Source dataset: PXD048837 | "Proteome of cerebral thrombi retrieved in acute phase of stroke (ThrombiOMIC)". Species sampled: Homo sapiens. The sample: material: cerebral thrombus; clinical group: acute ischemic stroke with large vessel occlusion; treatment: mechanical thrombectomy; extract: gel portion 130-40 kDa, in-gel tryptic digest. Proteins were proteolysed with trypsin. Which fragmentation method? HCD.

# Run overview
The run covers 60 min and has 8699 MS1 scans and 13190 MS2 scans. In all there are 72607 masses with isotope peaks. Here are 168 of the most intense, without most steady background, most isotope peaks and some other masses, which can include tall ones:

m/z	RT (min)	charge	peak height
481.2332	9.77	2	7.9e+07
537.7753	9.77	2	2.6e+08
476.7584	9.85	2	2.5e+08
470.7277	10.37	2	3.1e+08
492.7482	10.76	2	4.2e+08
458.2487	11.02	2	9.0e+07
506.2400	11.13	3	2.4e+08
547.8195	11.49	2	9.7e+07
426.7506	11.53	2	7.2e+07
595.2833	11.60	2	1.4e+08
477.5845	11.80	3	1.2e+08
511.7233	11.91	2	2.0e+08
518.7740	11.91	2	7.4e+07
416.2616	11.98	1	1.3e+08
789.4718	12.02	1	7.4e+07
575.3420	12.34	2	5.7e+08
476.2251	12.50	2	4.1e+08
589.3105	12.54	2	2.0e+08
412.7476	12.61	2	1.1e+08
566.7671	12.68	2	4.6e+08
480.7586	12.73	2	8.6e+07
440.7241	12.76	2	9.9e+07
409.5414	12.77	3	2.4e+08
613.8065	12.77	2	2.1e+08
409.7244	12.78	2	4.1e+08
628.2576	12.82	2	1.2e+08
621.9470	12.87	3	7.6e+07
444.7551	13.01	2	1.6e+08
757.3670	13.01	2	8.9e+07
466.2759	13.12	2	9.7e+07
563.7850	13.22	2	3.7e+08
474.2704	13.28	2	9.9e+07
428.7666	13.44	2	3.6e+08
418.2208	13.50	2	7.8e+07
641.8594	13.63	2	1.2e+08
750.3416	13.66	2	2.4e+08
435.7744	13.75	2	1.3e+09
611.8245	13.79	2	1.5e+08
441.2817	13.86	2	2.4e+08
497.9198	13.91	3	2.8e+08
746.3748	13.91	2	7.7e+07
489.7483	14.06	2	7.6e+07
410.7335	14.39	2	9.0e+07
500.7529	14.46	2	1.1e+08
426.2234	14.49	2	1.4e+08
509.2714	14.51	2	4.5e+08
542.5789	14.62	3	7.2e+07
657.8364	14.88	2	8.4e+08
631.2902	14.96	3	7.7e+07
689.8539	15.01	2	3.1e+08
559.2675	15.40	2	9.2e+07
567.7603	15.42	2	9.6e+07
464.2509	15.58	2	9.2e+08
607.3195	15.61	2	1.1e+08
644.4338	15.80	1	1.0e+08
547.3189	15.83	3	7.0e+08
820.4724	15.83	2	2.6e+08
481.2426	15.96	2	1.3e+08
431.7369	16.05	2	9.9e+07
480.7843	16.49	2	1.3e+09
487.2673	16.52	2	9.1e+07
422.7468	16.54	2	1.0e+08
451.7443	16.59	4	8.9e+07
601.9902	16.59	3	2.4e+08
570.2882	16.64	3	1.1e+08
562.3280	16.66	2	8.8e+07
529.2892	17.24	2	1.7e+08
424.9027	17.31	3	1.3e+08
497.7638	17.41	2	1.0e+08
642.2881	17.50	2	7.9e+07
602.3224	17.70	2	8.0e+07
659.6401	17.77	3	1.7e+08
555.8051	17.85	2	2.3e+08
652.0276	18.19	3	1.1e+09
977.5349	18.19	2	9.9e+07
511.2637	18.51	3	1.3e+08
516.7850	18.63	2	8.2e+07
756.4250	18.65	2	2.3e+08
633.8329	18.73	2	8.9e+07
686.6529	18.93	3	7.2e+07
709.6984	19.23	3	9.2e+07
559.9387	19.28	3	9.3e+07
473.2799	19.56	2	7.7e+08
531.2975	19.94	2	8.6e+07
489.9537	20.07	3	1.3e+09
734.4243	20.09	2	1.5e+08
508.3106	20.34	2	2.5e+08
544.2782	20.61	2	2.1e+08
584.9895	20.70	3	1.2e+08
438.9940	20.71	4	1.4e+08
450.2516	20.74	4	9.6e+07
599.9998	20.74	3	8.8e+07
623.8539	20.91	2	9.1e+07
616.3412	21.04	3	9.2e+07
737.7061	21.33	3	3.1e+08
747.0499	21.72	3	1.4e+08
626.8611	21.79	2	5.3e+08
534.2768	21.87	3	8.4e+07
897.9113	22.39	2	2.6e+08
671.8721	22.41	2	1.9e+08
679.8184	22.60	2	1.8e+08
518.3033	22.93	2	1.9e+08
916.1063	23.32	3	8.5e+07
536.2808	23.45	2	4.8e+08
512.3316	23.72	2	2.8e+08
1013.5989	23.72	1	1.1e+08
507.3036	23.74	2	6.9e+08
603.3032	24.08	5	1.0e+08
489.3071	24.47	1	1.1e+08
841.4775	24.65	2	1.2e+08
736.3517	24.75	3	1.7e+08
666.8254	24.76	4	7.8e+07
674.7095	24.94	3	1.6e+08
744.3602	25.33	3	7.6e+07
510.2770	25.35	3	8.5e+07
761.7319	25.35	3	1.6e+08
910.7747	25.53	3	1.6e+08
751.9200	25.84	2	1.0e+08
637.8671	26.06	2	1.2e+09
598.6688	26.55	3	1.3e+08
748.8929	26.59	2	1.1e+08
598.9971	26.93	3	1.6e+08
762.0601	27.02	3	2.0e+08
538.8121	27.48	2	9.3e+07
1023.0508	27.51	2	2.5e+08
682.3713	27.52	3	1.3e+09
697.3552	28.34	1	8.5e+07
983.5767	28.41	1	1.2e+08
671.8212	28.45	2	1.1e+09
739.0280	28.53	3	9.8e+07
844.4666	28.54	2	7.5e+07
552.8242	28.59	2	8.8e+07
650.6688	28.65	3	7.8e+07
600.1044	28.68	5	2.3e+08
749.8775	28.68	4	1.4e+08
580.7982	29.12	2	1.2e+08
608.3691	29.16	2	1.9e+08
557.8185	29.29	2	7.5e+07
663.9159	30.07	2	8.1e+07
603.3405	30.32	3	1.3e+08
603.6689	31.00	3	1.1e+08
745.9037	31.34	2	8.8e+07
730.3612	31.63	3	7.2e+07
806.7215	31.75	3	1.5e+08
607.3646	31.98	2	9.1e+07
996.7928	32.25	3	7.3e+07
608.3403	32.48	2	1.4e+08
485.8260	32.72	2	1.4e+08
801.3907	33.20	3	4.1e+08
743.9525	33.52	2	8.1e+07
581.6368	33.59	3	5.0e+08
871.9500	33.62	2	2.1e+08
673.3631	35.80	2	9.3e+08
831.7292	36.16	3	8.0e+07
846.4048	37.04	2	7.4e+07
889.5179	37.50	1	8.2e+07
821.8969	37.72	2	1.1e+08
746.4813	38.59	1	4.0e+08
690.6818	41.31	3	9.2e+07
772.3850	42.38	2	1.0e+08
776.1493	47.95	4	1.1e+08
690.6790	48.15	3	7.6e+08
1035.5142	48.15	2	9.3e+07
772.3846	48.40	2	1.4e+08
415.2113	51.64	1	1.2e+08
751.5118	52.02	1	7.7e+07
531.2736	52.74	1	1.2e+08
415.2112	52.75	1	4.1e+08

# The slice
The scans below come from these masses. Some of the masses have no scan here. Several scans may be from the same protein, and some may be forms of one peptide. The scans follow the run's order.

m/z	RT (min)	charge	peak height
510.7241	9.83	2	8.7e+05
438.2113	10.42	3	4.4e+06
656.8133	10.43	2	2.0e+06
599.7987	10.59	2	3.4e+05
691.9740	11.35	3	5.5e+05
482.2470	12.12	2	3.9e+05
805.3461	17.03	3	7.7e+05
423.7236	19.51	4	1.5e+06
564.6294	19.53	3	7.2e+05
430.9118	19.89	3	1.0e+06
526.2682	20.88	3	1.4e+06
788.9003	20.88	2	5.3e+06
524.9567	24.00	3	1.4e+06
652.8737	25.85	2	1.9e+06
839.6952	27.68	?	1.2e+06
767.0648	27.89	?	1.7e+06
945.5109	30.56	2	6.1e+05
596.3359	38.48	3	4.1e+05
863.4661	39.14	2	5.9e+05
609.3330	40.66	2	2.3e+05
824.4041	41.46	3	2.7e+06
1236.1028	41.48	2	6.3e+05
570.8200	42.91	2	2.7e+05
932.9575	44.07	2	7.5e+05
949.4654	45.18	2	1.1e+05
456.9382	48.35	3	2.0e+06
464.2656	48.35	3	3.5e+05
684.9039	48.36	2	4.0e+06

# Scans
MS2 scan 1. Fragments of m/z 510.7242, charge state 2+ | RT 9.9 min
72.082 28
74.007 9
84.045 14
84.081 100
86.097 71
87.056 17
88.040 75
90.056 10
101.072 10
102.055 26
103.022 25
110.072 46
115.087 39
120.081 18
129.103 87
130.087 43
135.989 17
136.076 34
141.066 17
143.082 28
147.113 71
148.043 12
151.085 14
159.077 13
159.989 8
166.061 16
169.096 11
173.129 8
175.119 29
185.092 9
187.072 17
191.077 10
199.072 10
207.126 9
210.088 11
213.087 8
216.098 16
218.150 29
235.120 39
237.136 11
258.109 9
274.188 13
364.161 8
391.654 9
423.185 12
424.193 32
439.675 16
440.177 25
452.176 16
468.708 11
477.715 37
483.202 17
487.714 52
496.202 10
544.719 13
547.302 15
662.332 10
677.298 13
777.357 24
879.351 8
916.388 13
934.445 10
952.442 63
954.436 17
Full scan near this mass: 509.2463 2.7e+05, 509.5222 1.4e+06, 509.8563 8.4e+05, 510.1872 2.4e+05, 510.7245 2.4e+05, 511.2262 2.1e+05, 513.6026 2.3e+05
Marked peaks: 175.119 = y1 +R; 274.188 = y2 +V; 547.302 = y4 +C(+71.04)V; 662.332 = y5 +D; 777.357 = y6 +D; 87.056 = a1; 216.098 = a2; 72.082 = immonium V; 84.045 = immonium E-H2O; 88.040 = immonium D; 102.055 = immonium E
Peptide: NEDDC(+71.04)VVR
Posterior probability: 90%
Protein: Integrin beta-3 (ITGB3, P05106)

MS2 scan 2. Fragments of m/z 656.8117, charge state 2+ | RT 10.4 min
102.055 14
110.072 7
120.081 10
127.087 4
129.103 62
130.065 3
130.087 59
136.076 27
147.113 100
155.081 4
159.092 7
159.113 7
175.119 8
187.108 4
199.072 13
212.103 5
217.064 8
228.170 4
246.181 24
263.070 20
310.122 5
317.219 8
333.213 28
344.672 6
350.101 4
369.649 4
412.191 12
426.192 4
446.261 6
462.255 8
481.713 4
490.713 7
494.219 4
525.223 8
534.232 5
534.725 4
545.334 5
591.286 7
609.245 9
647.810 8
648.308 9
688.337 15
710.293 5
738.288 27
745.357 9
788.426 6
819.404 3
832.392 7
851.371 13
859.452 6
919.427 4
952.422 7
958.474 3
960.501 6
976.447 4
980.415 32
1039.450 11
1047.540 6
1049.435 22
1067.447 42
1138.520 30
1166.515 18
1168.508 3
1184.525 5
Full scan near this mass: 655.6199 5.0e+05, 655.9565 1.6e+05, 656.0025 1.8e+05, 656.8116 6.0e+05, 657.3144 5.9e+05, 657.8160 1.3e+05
Marked peaks: 147.113 = y1 +K; 246.181 = y2 +V; 333.213 = y3 +S; 462.255 = y4 +E; 819.404 = y7 +DEI; 494.219 = b3 +YC(+71.04)R; 609.245 = b4 +D; 738.288 = b5 +E; 369.649 = b5++; 851.371 = b6 +I; 426.192 = b6++; 980.415 = b7 +E; 490.713 = b7++; 1067.447 = b8 +S; 534.232 = b8++; 1166.515 = b9 +V; 129.103 = y1-H2O; 130.087 = y1-NH3; 228.170 = y2-H2O; 1049.435 = b8-H2O; 525.223 = b8-H2O++; 310.122 = a2; 710.293 = a5; 952.422 = a7; 1039.450 = a8; 1138.520 = a9; 647.810 = parent-H2O++; 159.113 = internal SV-CO; 187.108 = internal SV; 102.055 = immonium E; 136.076 = immonium Y; 648.308 = parent-H2O++ iso1
Peptide: YC(+71.04)RDEIESVK
Posterior probability: 99%
Protein: Integrin beta-3 (ITGB3, P05106)
Further peaks fit a co-eluting peptide: NPSSAGSWNSGSSGPGSTGNR, charge 3, m/z 655.29; its peaks: 175.119 = y1; 212.103 = b2; 591.286 = y6; 688.337 = y7; 745.357 = y8; 832.392 = y9; 919.427 = y10; 976.447 = y11

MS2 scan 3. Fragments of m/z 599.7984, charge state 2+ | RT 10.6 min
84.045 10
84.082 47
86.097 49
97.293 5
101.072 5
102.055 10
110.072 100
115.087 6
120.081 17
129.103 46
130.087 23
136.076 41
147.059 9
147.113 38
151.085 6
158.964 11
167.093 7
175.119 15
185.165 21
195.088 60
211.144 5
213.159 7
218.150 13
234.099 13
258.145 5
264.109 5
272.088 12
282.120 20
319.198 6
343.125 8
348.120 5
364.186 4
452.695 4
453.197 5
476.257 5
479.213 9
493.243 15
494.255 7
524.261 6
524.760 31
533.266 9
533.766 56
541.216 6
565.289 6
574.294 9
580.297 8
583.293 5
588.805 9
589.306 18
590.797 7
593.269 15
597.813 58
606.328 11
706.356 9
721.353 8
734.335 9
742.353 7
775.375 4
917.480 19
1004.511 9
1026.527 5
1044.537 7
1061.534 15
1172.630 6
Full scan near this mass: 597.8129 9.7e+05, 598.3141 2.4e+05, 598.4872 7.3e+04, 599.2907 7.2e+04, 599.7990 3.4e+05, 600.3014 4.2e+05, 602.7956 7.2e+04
Marked peaks: 175.119 = y1 +R; 917.480 = y8; 1004.511 = y9 +S; 1061.534 = y10 +G; 195.088 = b2 +HG; 282.120 = b3 +S; 264.109 = b3-H2O; 167.093 = a2; 590.797 = parent-H2O++; 86.097 = immonium L/I; 110.072 = immonium H
Peptide: HGSSDISSPRR
Posterior probability: 90%
Protein: BUD13 homolog (BUD13, Q9BRD0)

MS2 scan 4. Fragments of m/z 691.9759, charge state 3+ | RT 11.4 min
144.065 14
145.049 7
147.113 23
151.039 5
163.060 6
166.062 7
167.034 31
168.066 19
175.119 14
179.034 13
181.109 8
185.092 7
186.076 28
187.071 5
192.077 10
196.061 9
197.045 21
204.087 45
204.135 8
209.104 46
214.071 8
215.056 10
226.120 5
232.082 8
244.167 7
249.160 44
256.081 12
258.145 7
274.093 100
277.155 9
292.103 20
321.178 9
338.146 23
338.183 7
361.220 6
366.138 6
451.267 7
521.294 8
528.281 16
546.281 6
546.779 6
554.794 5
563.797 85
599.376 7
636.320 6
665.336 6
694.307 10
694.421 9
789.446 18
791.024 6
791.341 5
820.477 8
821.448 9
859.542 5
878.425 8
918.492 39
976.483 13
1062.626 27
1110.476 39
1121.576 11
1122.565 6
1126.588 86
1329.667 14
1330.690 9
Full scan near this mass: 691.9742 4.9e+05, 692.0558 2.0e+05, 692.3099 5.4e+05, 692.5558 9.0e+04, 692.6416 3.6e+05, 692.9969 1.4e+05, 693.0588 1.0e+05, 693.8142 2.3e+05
Marked peaks: 175.119 = y1 +R; 361.220 = y3 +SV; 789.446 = y7; 918.492 = y8 +E; 528.281 = y9++ +H; 209.104 = b2 +AH; 338.146 = b3 +E; 181.109 = a2; 144.065 = HexNAc fragment; 168.066 = HexNAc-2H2O; 186.076 = HexNAc-H2O; 204.087 = HexNAc; 274.093 = NeuAc-H2O; 292.103 = NeuAc; 366.138 = HexHexNAc; 563.797 = Y0++; 665.336 = Y1++; 1126.588 = Y0; 1329.667 = Y1
Peptide: AHEVSEISVR with O-linked sugar of composition HexNAc1Hex1NeuAc2 (+947.323 Da); the site is not settled
Posterior probability: 90%
Protein: Glycophorin-A (GYPA, P02724)

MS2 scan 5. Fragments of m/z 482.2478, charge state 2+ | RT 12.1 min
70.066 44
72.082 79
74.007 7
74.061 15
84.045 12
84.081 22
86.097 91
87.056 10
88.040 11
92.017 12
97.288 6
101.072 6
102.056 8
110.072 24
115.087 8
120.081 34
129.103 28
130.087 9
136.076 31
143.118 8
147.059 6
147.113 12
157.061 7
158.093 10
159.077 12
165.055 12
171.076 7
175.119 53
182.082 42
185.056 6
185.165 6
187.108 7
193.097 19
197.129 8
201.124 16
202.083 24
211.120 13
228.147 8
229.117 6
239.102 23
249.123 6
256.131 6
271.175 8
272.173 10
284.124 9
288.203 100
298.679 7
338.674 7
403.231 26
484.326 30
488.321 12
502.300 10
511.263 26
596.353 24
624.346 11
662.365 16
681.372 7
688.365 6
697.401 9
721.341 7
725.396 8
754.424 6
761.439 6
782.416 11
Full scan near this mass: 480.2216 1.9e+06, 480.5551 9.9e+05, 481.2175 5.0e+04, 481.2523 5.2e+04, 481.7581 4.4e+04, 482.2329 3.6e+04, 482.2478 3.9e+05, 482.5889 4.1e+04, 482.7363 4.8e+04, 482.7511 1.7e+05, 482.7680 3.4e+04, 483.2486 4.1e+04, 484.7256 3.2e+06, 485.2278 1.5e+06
Marked peaks: 182.082 = y1 +Y; 239.102 = y2 +G; 228.147 = b2 +AR; 511.263 = b5 +PGE; 256.131 = b5++; 624.346 = b6 +I; 725.396 = b7 +T; 782.416 = b8 +G; 211.120 = b2-NH3; 596.353 = a6; 697.401 = a7; 754.424 = a8; 284.124 = internal PGE; 70.066 = immonium P; 74.061 = immonium T; 84.045 = immonium E-H2O; 86.097 = immonium L/I; 102.056 = immonium E; 136.076 = immonium Y
Peptide: ARPGEITGY
Posterior probability: 98%
Protein: Myeloid-associated differentiation marker (MYADM, Q96S97)

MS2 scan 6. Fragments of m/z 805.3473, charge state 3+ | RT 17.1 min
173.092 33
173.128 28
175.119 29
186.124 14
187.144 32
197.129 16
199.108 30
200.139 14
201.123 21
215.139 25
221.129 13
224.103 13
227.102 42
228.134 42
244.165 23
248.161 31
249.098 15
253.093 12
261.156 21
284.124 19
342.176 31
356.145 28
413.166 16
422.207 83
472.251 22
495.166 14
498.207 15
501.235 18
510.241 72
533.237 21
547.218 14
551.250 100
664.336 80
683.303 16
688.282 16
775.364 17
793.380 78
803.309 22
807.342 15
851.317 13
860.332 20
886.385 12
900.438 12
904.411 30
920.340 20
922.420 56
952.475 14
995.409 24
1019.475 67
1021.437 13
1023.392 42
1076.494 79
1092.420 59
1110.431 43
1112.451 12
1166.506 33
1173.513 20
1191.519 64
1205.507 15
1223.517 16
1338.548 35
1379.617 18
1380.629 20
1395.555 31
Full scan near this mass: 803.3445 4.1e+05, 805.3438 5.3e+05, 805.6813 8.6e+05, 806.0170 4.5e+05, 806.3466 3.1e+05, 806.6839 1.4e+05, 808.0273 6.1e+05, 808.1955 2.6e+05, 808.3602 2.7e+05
Marked peaks: 248.161 = y2 +TK; 422.207 = y3 +C(+71.04); 551.250 = y4 +E; 664.336 = y5 +I; 793.380 = y6 +E; 922.420 = y7 +E; 1019.475 = y8 +P; 510.241 = y8++; 1076.494 = y9 +G; 1191.519 = y10 +D; 173.092 = b2 +AT; 688.282 = b6; 803.309 = b7 +D; 860.332 = b8 +G; 1023.392 = b9 +Y; 1110.431 = b10 +S; 1223.517 = b11 +L; 1338.548 = b12 +D; 1395.555 = b13 +G; 533.237 = y4-H2O; 775.364 = y6-H2O; 904.411 = y7-H2O; 501.235 = y8-H2O++; 1173.513 = y10-H2O; 1092.420 = b10-H2O; 1205.507 = b11-H2O; 995.409 = a9; 173.128 = internal SL-CO; 199.108 = internal PE-CO; 201.123 = internal SL; 227.102 = internal PE; 253.093 = internal HD; 284.124 = internal GPE; 356.145 = internal PEE; 413.166 = internal GPEE
Peptide: ATFGC(+71.04)HDGYSLDGPEEIEC(+71.04)TK
Posterior probability: 99%
Protein: Beta-2-glycoprotein 1 (APOH, P02749)

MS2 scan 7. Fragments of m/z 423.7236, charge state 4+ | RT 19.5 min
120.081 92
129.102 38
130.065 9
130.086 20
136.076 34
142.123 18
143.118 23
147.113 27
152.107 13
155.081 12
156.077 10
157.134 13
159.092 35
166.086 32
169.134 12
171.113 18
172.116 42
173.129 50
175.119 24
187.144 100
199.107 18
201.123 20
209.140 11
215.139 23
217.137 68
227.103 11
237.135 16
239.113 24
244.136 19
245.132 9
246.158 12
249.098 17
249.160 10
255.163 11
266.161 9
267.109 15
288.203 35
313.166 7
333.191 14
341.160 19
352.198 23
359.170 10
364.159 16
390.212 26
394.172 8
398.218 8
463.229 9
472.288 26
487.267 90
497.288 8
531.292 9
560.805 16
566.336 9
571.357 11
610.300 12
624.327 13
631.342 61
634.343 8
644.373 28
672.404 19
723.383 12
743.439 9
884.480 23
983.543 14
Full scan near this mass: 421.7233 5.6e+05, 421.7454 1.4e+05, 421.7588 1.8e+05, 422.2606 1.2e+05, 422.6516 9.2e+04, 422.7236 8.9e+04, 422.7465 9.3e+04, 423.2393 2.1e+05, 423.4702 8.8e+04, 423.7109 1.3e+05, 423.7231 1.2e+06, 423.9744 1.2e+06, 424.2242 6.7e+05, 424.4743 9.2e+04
Marked peaks: 147.113 = y1 +K; 333.191 = y2 +W; 390.212 = y3 +G; 487.267 = y4 +P; 244.136 = y4++; 624.327 = y5 +H; 884.480 = y7 +FI; 983.543 = y8 +V; 560.805 = y9++ +H; 245.132 = b2 +ML; 129.102 = y1-H2O; 130.086 = y1-NH3; 217.137 = a2; 341.160 = internal PGW; 364.159 = internal PEH; 398.218 = internal FIH; 463.229 = internal PEHV; 497.288 = internal HVFI; 610.300 = internal PEHVF; 723.383 = internal PEHVFI; 120.081 = immonium F; 159.092 = immonium W
Peptide: MLTPEHVFIHPGWK
Posterior probability: 99%
Protein: Complement C1s subcomponent (C1S, P09871)

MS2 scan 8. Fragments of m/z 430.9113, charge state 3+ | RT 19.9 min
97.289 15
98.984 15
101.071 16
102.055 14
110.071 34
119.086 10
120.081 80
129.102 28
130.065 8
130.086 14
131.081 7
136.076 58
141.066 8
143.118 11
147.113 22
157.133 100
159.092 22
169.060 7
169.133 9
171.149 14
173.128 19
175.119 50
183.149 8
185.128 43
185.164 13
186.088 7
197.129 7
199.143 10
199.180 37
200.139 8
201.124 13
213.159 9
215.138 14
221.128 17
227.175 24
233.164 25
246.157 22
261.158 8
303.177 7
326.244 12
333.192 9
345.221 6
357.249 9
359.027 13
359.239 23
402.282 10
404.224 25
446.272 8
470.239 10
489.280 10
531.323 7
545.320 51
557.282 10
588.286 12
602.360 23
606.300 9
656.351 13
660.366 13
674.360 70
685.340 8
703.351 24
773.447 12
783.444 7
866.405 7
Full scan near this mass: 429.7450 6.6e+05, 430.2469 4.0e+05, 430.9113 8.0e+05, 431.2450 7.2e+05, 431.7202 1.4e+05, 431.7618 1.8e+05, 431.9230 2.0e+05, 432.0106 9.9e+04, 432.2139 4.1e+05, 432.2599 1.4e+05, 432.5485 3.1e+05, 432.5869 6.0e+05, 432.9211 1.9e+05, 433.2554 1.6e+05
Marked peaks: 147.113 = y1 +K; 402.282 = y3 +VR; 531.323 = y4 +E; 660.366 = y5 +E; 773.447 = y6 +L; 489.280 = y8++ +GF; 186.088 = b2 +AN; 129.102 = y1-H2O; 130.086 = y1-NH3; 169.060 = b2-NH3; 102.055 = immonium E; 120.081 = immonium F
Peptide: ANKGFLEEVRK
Posterior probability: 90%
Protein: Prothrombin (F2, P00735, Bos taurus), a common contaminant

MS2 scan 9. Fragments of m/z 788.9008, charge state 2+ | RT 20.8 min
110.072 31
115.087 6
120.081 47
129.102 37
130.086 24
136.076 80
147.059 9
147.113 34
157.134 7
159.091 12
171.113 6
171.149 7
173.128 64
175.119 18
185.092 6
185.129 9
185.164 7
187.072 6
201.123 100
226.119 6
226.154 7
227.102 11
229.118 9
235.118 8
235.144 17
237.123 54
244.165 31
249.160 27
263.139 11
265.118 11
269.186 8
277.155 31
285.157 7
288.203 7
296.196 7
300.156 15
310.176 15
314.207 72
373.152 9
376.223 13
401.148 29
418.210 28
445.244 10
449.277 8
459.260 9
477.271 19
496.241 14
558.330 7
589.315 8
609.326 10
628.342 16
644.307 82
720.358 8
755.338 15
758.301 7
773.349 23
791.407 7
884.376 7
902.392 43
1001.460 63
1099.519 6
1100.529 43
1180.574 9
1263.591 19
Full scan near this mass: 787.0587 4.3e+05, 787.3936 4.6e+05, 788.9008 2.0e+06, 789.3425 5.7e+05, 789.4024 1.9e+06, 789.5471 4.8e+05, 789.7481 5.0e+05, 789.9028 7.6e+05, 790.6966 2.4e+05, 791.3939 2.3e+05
Marked peaks: 147.113 = y1 +K; 244.165 = y2 +P; 418.210 = y3 +C(+71.04); 644.307 = y5 +PE; 773.349 = y6 +E; 902.392 = y7 +E; 1001.460 = y8 +V; 1100.529 = y9 +V; 1263.591 = y10 +Y; 201.123 = b2 +SI; 314.207 = b3 +L; 477.271 = b4 +Y; 129.102 = y1-H2O; 130.086 = y1-NH3; 226.154 = y2-H2O; 755.338 = y6-H2O; 884.376 = y7-H2O; 296.196 = b3-H2O; 459.260 = b4-H2O; 558.330 = b5-H2O; 173.128 = a2; 449.277 = a4; 227.102 = internal EP; 229.118 = internal VE; 235.144 = internal YV-CO; 249.160 = internal LY-CO; 263.139 = internal YV; 277.155 = internal LY; 376.223 = internal LYV; 401.148 = internal PEC(+71.04); 136.076 = immonium Y
Peptide: SILYVVEEPEC(+71.04)PK
Posterior probability: 99%
Protein: Integrin beta-3 (ITGB3, P05106)

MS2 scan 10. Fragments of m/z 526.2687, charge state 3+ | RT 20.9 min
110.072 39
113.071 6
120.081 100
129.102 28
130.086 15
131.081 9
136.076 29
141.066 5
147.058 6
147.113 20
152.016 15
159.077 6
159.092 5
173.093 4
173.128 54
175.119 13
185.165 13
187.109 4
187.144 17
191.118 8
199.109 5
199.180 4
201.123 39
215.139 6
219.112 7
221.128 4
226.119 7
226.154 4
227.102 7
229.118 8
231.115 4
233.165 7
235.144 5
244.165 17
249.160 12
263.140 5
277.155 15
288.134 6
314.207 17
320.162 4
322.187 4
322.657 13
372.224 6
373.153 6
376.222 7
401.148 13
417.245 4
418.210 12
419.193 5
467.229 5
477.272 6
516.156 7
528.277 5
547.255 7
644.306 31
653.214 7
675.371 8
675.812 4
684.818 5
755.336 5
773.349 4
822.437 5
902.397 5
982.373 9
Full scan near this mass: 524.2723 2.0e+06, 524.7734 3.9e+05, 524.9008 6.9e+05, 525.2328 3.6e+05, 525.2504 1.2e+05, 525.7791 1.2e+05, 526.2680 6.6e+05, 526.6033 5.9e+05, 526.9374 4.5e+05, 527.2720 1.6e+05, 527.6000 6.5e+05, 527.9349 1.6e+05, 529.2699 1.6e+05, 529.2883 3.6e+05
The same neutral mass as scan 9, at another charge and at about the same time. Recurring here: that scan's b3, b4, y1, y2, y3, y5, y6 and y7.
Marked peaks: 147.113 = y1 +K; 244.165 = y2 +P; 418.210 = y3 +C(+71.04); 547.255 = y4 +E; 644.306 = y5 +P; 322.657 = y5++; 773.349 = y6 +E; 902.397 = y7 +E; 201.123 = b2 +SI; 314.207 = b3 +L; 477.272 = b4 +Y; 129.102 = y1-H2O; 130.086 = y1-NH3; 226.154 = y2-H2O; 755.336 = y6-H2O; 173.128 = a2; 376.222 = internal LYV; 401.148 = internal PEC(+71.04); 136.076 = immonium Y
Peptide: SILYVVEEPEC(+71.04)PK
Posterior probability: 99%
Protein: Integrin beta-3 (ITGB3, P05106)

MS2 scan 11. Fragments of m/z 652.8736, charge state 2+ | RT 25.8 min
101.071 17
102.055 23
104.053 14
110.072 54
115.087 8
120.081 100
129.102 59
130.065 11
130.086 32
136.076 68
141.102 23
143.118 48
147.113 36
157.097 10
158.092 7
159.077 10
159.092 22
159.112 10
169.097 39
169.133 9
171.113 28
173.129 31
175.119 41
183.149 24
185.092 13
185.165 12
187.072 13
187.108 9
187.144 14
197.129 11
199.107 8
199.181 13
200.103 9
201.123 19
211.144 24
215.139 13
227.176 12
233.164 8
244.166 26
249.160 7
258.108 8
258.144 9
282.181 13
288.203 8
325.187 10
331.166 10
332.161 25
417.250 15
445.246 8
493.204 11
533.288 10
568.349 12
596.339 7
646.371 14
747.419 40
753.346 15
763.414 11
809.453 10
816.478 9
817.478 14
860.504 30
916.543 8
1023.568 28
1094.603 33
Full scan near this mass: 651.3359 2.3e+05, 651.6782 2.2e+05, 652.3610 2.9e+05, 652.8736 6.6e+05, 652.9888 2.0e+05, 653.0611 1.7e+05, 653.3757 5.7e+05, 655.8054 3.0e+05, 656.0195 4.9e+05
Marked peaks: 175.119 = y1 +R; 533.288 = y4 +QMV; 646.371 = y5 +I; 747.419 = y6 +T; 860.504 = y7 +L; 1023.568 = y8 +Y; 1094.603 = y9 +A; 596.339 = y10++ +P; 211.144 = b2 +LP; 282.181 = b3 +A; 445.246 = b4 +Y; 158.092 = y1-NH3; 183.149 = a2; 417.250 = a4; 332.161 = internal PAY; 101.071 = immonium Q; 104.053 = immonium M; 136.076 = immonium Y
Peptide: LPAYLTIQMVR
Posterior probability: 99%
Protein: Ubiquitin carboxyl-terminal hydrolase 14 (USP14, P54578)

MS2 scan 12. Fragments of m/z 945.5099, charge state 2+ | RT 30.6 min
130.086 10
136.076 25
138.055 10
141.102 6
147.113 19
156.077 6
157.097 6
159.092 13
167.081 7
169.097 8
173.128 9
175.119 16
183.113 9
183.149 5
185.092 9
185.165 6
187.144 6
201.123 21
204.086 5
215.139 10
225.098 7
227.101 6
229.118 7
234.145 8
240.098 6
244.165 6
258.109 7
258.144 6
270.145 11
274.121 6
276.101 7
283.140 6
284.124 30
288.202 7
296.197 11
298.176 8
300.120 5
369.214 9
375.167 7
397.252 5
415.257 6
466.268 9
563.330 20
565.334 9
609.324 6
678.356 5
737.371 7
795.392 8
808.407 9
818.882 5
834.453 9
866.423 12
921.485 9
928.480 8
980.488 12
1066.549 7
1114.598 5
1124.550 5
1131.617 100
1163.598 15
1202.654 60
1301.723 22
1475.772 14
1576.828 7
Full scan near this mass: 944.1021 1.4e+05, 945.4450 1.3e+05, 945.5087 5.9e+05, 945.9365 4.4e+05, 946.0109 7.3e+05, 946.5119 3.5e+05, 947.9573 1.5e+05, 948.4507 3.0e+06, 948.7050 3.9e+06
Marked peaks: 175.119 = y1 +R; 288.202 = y2 +L; 563.330 = y4 +FQ; 678.356 = y5 +D; 834.453 = y7 +GV; 921.485 = y8 +S; 1131.617 = y10 +PL; 1202.654 = y11 +A; 1301.723 = y12 +V; 1475.772 = y13 +C(+71.04); 1576.828 = y14 +T; 201.123 = b2 +VT; 415.257 = b4 +LT; 1114.598 = y10-NH3; 183.113 = b2-H2O; 296.197 = b3-H2O; 173.128 = a2; 141.102 = internal AP-CO; 157.097 = internal GV; 169.097 = internal AP; 187.144 = internal TL-CO; 215.139 = internal TL; 258.144 = internal LSG; 274.121 = internal C(+71.04)V; 276.101 = internal TC(+71.04); 298.176 = internal PLS; 369.214 = internal APLS; 375.167 = internal TC(+71.04)V
Peptide: VTLTC(+71.04)VAPLSGVDFQLR
Posterior probability: 99%
Protein: Alpha-1B-glycoprotein (A1BG, P04217)

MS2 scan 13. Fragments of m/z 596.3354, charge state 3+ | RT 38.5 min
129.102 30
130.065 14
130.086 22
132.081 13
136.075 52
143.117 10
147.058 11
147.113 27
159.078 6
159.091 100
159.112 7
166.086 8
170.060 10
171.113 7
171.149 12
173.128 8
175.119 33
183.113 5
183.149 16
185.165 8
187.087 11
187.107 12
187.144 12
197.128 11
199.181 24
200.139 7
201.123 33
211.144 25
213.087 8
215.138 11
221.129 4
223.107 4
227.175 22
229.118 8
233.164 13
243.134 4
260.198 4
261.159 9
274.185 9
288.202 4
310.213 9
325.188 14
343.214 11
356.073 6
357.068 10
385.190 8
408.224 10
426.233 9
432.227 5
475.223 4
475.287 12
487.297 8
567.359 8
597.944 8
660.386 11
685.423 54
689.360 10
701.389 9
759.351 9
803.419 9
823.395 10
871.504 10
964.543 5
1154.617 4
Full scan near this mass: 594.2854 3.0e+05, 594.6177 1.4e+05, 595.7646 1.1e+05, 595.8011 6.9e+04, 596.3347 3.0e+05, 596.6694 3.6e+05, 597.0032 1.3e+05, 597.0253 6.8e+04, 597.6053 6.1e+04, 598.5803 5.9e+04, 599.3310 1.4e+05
Marked peaks: 147.113 = y1 +K; 260.198 = y2 +L; 475.287 = y4 +NT; 685.423 = y6 +PI; 343.214 = y6++; 871.504 = y7 +W; 261.159 = b2 +FI; 803.419 = b7; 129.102 = y1-H2O; 130.086 = y1-NH3; 233.164 = a2; 325.188 = internal PIN; 385.190 = internal IC(+71.04)P; 426.233 = internal PINT; 159.091 = immonium W
Peptide: FIC(+71.04)PLTGLWPINTLK
Posterior probability: 99%
Protein: Beta-2-glycoprotein 1 (APOH, P02749)

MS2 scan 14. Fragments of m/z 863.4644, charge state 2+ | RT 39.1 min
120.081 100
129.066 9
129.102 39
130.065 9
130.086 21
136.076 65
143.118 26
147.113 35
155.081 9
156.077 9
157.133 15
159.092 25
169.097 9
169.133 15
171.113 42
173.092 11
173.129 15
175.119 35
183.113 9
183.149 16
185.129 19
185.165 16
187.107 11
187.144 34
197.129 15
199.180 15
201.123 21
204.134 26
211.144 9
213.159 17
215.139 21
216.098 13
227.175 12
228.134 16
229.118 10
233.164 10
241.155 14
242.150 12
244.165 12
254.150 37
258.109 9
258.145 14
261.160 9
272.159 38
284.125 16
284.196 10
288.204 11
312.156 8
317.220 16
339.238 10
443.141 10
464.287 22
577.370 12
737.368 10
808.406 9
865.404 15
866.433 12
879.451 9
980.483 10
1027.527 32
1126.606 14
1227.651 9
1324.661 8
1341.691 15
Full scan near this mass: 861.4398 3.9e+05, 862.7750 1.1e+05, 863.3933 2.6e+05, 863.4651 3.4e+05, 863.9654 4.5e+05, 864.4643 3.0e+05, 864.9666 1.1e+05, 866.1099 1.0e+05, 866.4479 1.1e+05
Marked peaks: 147.113 = y1 +K; 204.134 = y2 +G; 317.220 = y3 +L; 464.287 = y4 +F; 577.370 = y5 +L; 1027.527 = y9; 1126.606 = y10 +V; 1227.651 = y11 +T; 1341.691 = y12 +N; 171.113 = b2 +VA; 272.159 = b3 +T; 129.102 = y1-H2O; 130.086 = y1-NH3; 187.107 = y2-NH3; 1324.661 = y12-NH3; 254.150 = b3-H2O; 143.118 = a2; 244.165 = a3; 155.081 = internal AT-H2O; 173.092 = internal AT; 173.129 = internal TV-CO; 183.113 = internal TV-H2O; 187.144 = internal TI-CO; 197.129 = internal TI-H2O; 201.123 = internal TV; 215.139 = internal TI; 216.098 = internal NT; 228.134 = internal IN; 233.164 = internal LF-CO; 258.145 = internal TVG; 261.160 = internal LF; 120.081 = immonium F
Peptide: VATINTVGDFMLFLGK
Posterior probability: 99%
Protein: Choline transporter-like protein 1 (SLC44A1, Q8WWI5)

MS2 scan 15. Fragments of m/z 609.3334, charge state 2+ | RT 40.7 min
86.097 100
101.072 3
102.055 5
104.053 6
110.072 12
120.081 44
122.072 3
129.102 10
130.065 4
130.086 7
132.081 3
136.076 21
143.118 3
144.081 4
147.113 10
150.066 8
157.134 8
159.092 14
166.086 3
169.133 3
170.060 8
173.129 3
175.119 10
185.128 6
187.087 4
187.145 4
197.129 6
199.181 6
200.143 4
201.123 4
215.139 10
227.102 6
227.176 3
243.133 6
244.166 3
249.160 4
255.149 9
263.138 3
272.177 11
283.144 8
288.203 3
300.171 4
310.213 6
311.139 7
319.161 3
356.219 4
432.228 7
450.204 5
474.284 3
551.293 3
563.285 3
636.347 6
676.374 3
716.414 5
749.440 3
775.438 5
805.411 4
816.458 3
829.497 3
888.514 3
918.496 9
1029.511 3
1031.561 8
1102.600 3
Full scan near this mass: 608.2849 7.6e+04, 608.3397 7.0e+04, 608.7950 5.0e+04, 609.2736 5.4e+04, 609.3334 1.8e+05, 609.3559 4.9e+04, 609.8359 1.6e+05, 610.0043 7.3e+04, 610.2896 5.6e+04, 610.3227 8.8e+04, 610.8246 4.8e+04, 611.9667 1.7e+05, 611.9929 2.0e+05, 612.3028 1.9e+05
Marked peaks: 147.113 = y1 +K; 319.161 = y3 +GD; 450.204 = y4 +M; 563.285 = y5 +L; 676.374 = y6 +L; 805.411 = y7 +E; 918.496 = y8 +L; 300.171 = b2 +WL; 129.102 = y1-H2O; 130.086 = y1-NH3; 272.177 = a2; 356.219 = internal LLE; 86.097 = immonium L/I; 102.055 = immonium E; 104.053 = immonium M; 159.092 = immonium W
Peptide: WLLELLMGDK
Posterior probability: 99%
Protein: Type 2 lactosamine alpha-2,3-sialyltransferase (ST3GAL6, Q9Y274)

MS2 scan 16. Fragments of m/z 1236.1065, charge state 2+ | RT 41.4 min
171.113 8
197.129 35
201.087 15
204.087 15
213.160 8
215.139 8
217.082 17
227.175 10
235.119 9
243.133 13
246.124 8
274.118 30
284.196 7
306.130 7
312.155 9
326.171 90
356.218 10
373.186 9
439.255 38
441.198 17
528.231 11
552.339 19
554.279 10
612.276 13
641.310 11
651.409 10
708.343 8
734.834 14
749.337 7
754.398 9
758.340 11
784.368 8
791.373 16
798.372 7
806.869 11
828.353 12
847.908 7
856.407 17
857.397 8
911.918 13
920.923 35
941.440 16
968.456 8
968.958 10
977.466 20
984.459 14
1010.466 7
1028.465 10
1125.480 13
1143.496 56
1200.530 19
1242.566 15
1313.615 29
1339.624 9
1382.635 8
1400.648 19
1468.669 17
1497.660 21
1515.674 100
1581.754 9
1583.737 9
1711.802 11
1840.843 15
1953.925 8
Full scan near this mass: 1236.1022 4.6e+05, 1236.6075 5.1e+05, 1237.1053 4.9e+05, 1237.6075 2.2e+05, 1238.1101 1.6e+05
Marked peaks: 306.130 = y3 +AES; 274.118 = b2 +SW; 373.186 = b3 +V; 708.343 = b6 +PHT; 984.459 = b8 +FE; 1200.530 = b10 +SE; 1313.615 = b11 +L; 1400.648 = b12 +S; 1515.674 = b13 +D; 758.340 = b13++; 806.869 = b14++ +P; 1711.802 = b15 +V; 856.407 = b15++; 1840.843 = b16 +E; 920.923 = b16++; 1953.925 = b17 +L; 977.466 = b17++; 217.082 = y2-H2O; 1382.635 = b12-H2O; 1497.660 = b13-H2O; 749.337 = b13-H2O++; 911.918 = b16-H2O++; 968.456 = b17-H2O++; 246.124 = a2; 171.113 = internal VA; 197.129 = internal VP; 201.087 = internal AE; 213.160 = internal LV; 215.139 = internal EL-CO; 227.175 = internal LL; 235.119 = internal PH; 243.133 = internal EL; 284.196 = internal LVA; 312.155 = internal DPV; 326.171 = internal PVE; 356.218 = internal ELL; 439.255 = internal PVEL; 441.198 = internal DPVE; 552.339 = internal PVELL; 612.276 = internal PHTFE; 651.409 = internal PVELLV; 968.958 = b17-H2O++ iso1
Peptide: SWVPHTFESELSDPVELLVAES
Posterior probability: 99%
Protein: Alpha-1B-glycoprotein (A1BG, P04217)

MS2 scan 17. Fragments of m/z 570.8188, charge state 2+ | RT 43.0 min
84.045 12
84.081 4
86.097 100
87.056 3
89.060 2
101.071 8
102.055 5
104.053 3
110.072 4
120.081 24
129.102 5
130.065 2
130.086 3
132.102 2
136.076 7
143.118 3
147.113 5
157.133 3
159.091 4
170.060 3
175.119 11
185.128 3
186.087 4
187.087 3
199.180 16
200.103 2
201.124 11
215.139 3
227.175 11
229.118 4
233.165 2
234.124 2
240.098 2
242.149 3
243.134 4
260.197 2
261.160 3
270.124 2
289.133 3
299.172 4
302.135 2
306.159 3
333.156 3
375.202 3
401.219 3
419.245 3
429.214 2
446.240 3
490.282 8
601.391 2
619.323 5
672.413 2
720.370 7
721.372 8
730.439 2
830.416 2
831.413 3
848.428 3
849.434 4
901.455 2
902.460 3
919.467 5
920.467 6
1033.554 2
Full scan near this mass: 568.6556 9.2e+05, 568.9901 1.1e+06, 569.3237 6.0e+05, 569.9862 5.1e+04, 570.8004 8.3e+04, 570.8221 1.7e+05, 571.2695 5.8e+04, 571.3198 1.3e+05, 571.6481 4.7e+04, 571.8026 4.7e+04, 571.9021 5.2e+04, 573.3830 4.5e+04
Marked peaks: 147.113 = y1 +K; 260.197 = y2 +L; 601.391 = y5 +IDL; 730.439 = y6 +E; 129.102 = y1-H2O; 130.086 = y1-NH3; 84.045 = a1; 270.124 = a2; 429.214 = internal WLE; 84.081 = immonium K-NH3; 86.097 = immonium L/I; 101.071 = immonium Q; 102.055 = immonium E; 159.091 = immonium W
Peptide: (-17.03)-QWLEIDLLK
Posterior probability: 98%
Protein: Coagulation factor V (F5, P12259)

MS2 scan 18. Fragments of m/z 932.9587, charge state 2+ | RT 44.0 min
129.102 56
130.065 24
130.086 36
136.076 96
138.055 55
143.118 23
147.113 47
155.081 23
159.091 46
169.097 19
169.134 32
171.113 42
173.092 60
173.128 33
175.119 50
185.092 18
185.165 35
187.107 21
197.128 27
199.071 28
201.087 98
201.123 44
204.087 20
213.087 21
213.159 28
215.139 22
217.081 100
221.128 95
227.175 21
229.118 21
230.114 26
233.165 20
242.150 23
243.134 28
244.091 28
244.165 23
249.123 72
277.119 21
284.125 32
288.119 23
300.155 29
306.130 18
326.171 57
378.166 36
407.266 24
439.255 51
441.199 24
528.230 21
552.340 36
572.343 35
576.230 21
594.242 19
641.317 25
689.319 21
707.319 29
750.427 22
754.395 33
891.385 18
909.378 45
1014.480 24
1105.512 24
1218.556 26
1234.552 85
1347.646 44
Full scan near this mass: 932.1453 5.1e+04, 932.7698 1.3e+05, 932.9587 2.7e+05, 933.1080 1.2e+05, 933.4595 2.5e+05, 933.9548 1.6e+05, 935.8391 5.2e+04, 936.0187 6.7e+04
Against scan 16, the neutral mass is about 606.30 Da lighter. The peaks in common include scan 16's y3. Shifted by that mass: that scan's b8 to 378.166 (b3 here), b10 to 594.242 (b5 here), b11 to 707.319 (b6 here), b13 to 909.378 (b8 here), b15 to 1105.512 (b10 here).
Marked peaks: 306.130 = y3 +AES; 249.123 = b2 +TF; 378.166 = b3 +E; 594.242 = b5 +SE; 707.319 = b6 +L; 909.378 = b8 +SD; 1105.512 = b10 +PV; 1234.552 = b11 +E; 1347.646 = b12 +L; 217.081 = y2-H2O; 288.119 = y3-H2O; 576.230 = b5-H2O; 689.319 = b6-H2O; 891.385 = b8-H2O; 221.128 = a2; 300.155 = internal VAE; 326.171 = internal PVE; 439.255 = internal PVEL; 441.199 = internal DPVE; 552.340 = internal PVELL
Peptide: TFESELSDPVELLVAES
Posterior probability: 99%
Protein: Alpha-1B-glycoprotein (A1BG, P04217)

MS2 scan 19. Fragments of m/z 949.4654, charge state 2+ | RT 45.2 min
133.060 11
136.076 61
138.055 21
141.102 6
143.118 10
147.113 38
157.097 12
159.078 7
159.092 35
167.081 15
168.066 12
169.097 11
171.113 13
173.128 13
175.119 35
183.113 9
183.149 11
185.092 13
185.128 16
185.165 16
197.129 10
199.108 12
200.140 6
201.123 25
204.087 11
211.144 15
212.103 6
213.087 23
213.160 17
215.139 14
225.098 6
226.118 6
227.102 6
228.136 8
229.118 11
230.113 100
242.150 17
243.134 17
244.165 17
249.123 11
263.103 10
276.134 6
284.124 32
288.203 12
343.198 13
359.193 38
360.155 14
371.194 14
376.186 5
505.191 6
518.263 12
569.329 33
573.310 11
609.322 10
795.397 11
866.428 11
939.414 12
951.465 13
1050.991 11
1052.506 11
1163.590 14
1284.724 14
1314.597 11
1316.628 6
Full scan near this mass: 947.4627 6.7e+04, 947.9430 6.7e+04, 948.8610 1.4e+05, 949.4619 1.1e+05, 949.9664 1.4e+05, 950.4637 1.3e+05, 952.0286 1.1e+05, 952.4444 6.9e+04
Marked peaks: 133.060 = y1 +N; 230.113 = y2 +P; 343.198 = y3 +L; 199.108 = b2 +TP; 939.414 = b8; 1052.506 = b9 +L; 1314.597 = b11 +FD; 212.103 = y2-H2O; 213.087 = y2-NH3; 171.113 = a2; 376.186 = internal LFD; 505.191 = internal PYED; 136.076 = immonium Y
Peptide: TPYEDGLYLFDIQLPN
Posterior probability: 90%
Protein: (E3-independent) E2 ubiquitin-conjugating enzyme (UBE2O, Q9C0C9)

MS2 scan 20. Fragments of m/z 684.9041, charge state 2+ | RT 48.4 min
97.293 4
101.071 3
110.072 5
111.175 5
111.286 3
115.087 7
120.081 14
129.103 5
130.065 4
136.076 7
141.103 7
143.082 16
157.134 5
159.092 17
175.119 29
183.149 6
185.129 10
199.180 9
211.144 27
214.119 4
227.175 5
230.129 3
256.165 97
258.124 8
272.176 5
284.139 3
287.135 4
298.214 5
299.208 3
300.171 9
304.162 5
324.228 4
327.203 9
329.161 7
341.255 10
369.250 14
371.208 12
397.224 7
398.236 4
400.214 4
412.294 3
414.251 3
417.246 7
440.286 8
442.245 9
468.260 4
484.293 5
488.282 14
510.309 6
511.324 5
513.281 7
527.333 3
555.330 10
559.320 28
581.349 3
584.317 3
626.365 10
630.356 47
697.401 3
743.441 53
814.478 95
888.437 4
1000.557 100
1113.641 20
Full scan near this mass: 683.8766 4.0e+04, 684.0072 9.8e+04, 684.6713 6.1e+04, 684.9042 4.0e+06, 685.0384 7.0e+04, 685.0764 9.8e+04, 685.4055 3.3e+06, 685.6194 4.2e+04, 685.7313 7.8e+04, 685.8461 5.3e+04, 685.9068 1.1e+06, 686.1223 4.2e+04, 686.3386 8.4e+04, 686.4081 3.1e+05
Marked peaks: 175.119 = y1 +R; 304.162 = y2 +E; 417.246 = y3 +L; 488.282 = y4 +A; 559.320 = y5 +A; 630.356 = y6 +A; 743.441 = y7 +L; 814.478 = y8 +A; 1000.557 = y9 +W; 1113.641 = y10 +L; 143.082 = b2 +AA; 256.165 = b3 +L; 369.250 = b4 +L; 555.330 = b5 +W; 626.365 = b6 +A; 287.135 = y2-NH3; 400.214 = y3-NH3; 115.087 = a2; 341.255 = a4; 527.333 = a5; 157.134 = internal AL-CO; 185.129 = internal AL; 199.180 = internal LL-CO; 214.119 = internal AAA; 227.175 = internal LL; 230.129 = internal WA-CO; 258.124 = internal WA; 272.176 = internal LW-CO; 298.214 = internal ALL; 300.171 = internal LW; 327.203 = internal ALAA; 371.208 = internal LWA; 442.245 = internal WALA; 484.293 = internal ALLW; 159.092 = immonium W
Peptide: AALLWALAAALER
Posterior probability: 99%
Protein: Aldehyde dehydrogenase family 16 member A1 (ALDH16A1, Q8IZ83)

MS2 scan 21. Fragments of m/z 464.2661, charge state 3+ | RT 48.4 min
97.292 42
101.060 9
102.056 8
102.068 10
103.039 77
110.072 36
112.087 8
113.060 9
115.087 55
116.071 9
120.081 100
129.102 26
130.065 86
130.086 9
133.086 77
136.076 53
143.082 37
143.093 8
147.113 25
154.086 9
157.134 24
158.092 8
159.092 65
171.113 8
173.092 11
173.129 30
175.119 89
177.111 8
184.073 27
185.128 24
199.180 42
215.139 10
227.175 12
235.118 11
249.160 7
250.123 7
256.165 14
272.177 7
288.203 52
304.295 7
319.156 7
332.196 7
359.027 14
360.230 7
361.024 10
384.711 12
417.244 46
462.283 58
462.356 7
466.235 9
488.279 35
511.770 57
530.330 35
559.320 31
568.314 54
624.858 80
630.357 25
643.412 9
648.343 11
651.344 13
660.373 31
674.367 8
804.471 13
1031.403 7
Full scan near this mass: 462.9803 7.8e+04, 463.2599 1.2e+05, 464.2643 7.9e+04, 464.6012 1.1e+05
Marked peaks: none made
Peptide: not identified

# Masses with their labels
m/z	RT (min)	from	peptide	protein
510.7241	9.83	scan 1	NEDDC(+71.04)VVR	ITGB3
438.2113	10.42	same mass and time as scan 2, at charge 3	YC(+71.04)RDEIESVK	ITGB3
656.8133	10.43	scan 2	YC(+71.04)RDEIESVK	ITGB3
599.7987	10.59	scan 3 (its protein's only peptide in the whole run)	HGSSDISSPRR	BUD13 (rests on one peptide)
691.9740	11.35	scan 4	AHEVSEISVR + O-linked sugar of composition HexNAc1Hex1NeuAc2 (+947.323 Da) (site open)	GYPA
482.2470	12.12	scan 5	ARPGEITGY	MYADM
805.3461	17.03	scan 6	ATFGC(+71.04)HDGYSLDGPEEIEC(+71.04)TK	APOH
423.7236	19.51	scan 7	MLTPEHVFIHPGWK	C1S
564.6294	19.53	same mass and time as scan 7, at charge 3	MLTPEHVFIHPGWK	C1S
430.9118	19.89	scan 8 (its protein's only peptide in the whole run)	ANKGFLEEVRK	F2 of Bos taurus, a contaminant (rests on one peptide)
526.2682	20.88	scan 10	SILYVVEEPEC(+71.04)PK	ITGB3
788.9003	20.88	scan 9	SILYVVEEPEC(+71.04)PK	ITGB3
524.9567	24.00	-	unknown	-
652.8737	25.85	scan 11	LPAYLTIQMVR	USP14
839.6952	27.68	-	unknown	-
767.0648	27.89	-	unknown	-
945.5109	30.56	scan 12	VTLTC(+71.04)VAPLSGVDFQLR	A1BG
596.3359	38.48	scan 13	FIC(+71.04)PLTGLWPINTLK	APOH
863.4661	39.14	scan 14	VATINTVGDFMLFLGK	SLC44A1
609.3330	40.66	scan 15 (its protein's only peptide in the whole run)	WLLELLMGDK	ST3GAL6 (rests on one peptide)
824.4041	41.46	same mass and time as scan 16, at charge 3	SWVPHTFESELSDPVELLVAES	A1BG
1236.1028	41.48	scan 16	SWVPHTFESELSDPVELLVAES	A1BG
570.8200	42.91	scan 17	(-17.03)-QWLEIDLLK	F5
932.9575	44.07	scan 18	TFESELSDPVELLVAES	A1BG
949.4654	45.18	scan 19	TPYEDGLYLFDIQLPN	UBE2O
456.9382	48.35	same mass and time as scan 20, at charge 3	AALLWALAAALER	ALDH16A1
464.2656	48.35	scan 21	unknown	-
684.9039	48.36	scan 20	AALLWALAAALER	ALDH16A1

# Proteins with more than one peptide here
- Scans 1, 2, 9 and 10: 3 peptides of Integrin beta-3 (ITGB3, P05106). These scans cover residues 660-669, 685-692 and 703-715 of its 788 residues.
- Scans 6 and 13: 2 peptides of Beta-2-glycoprotein 1 (APOH, P02749). These scans cover residues 64-78 and 230-250 of its 345 residues.
- Scans 12, 16 and 18: 3 peptides of Alpha-1B-glycoprotein (A1BG, P04217). These scans cover residues 228-244 and 474-495 of its 495 residues.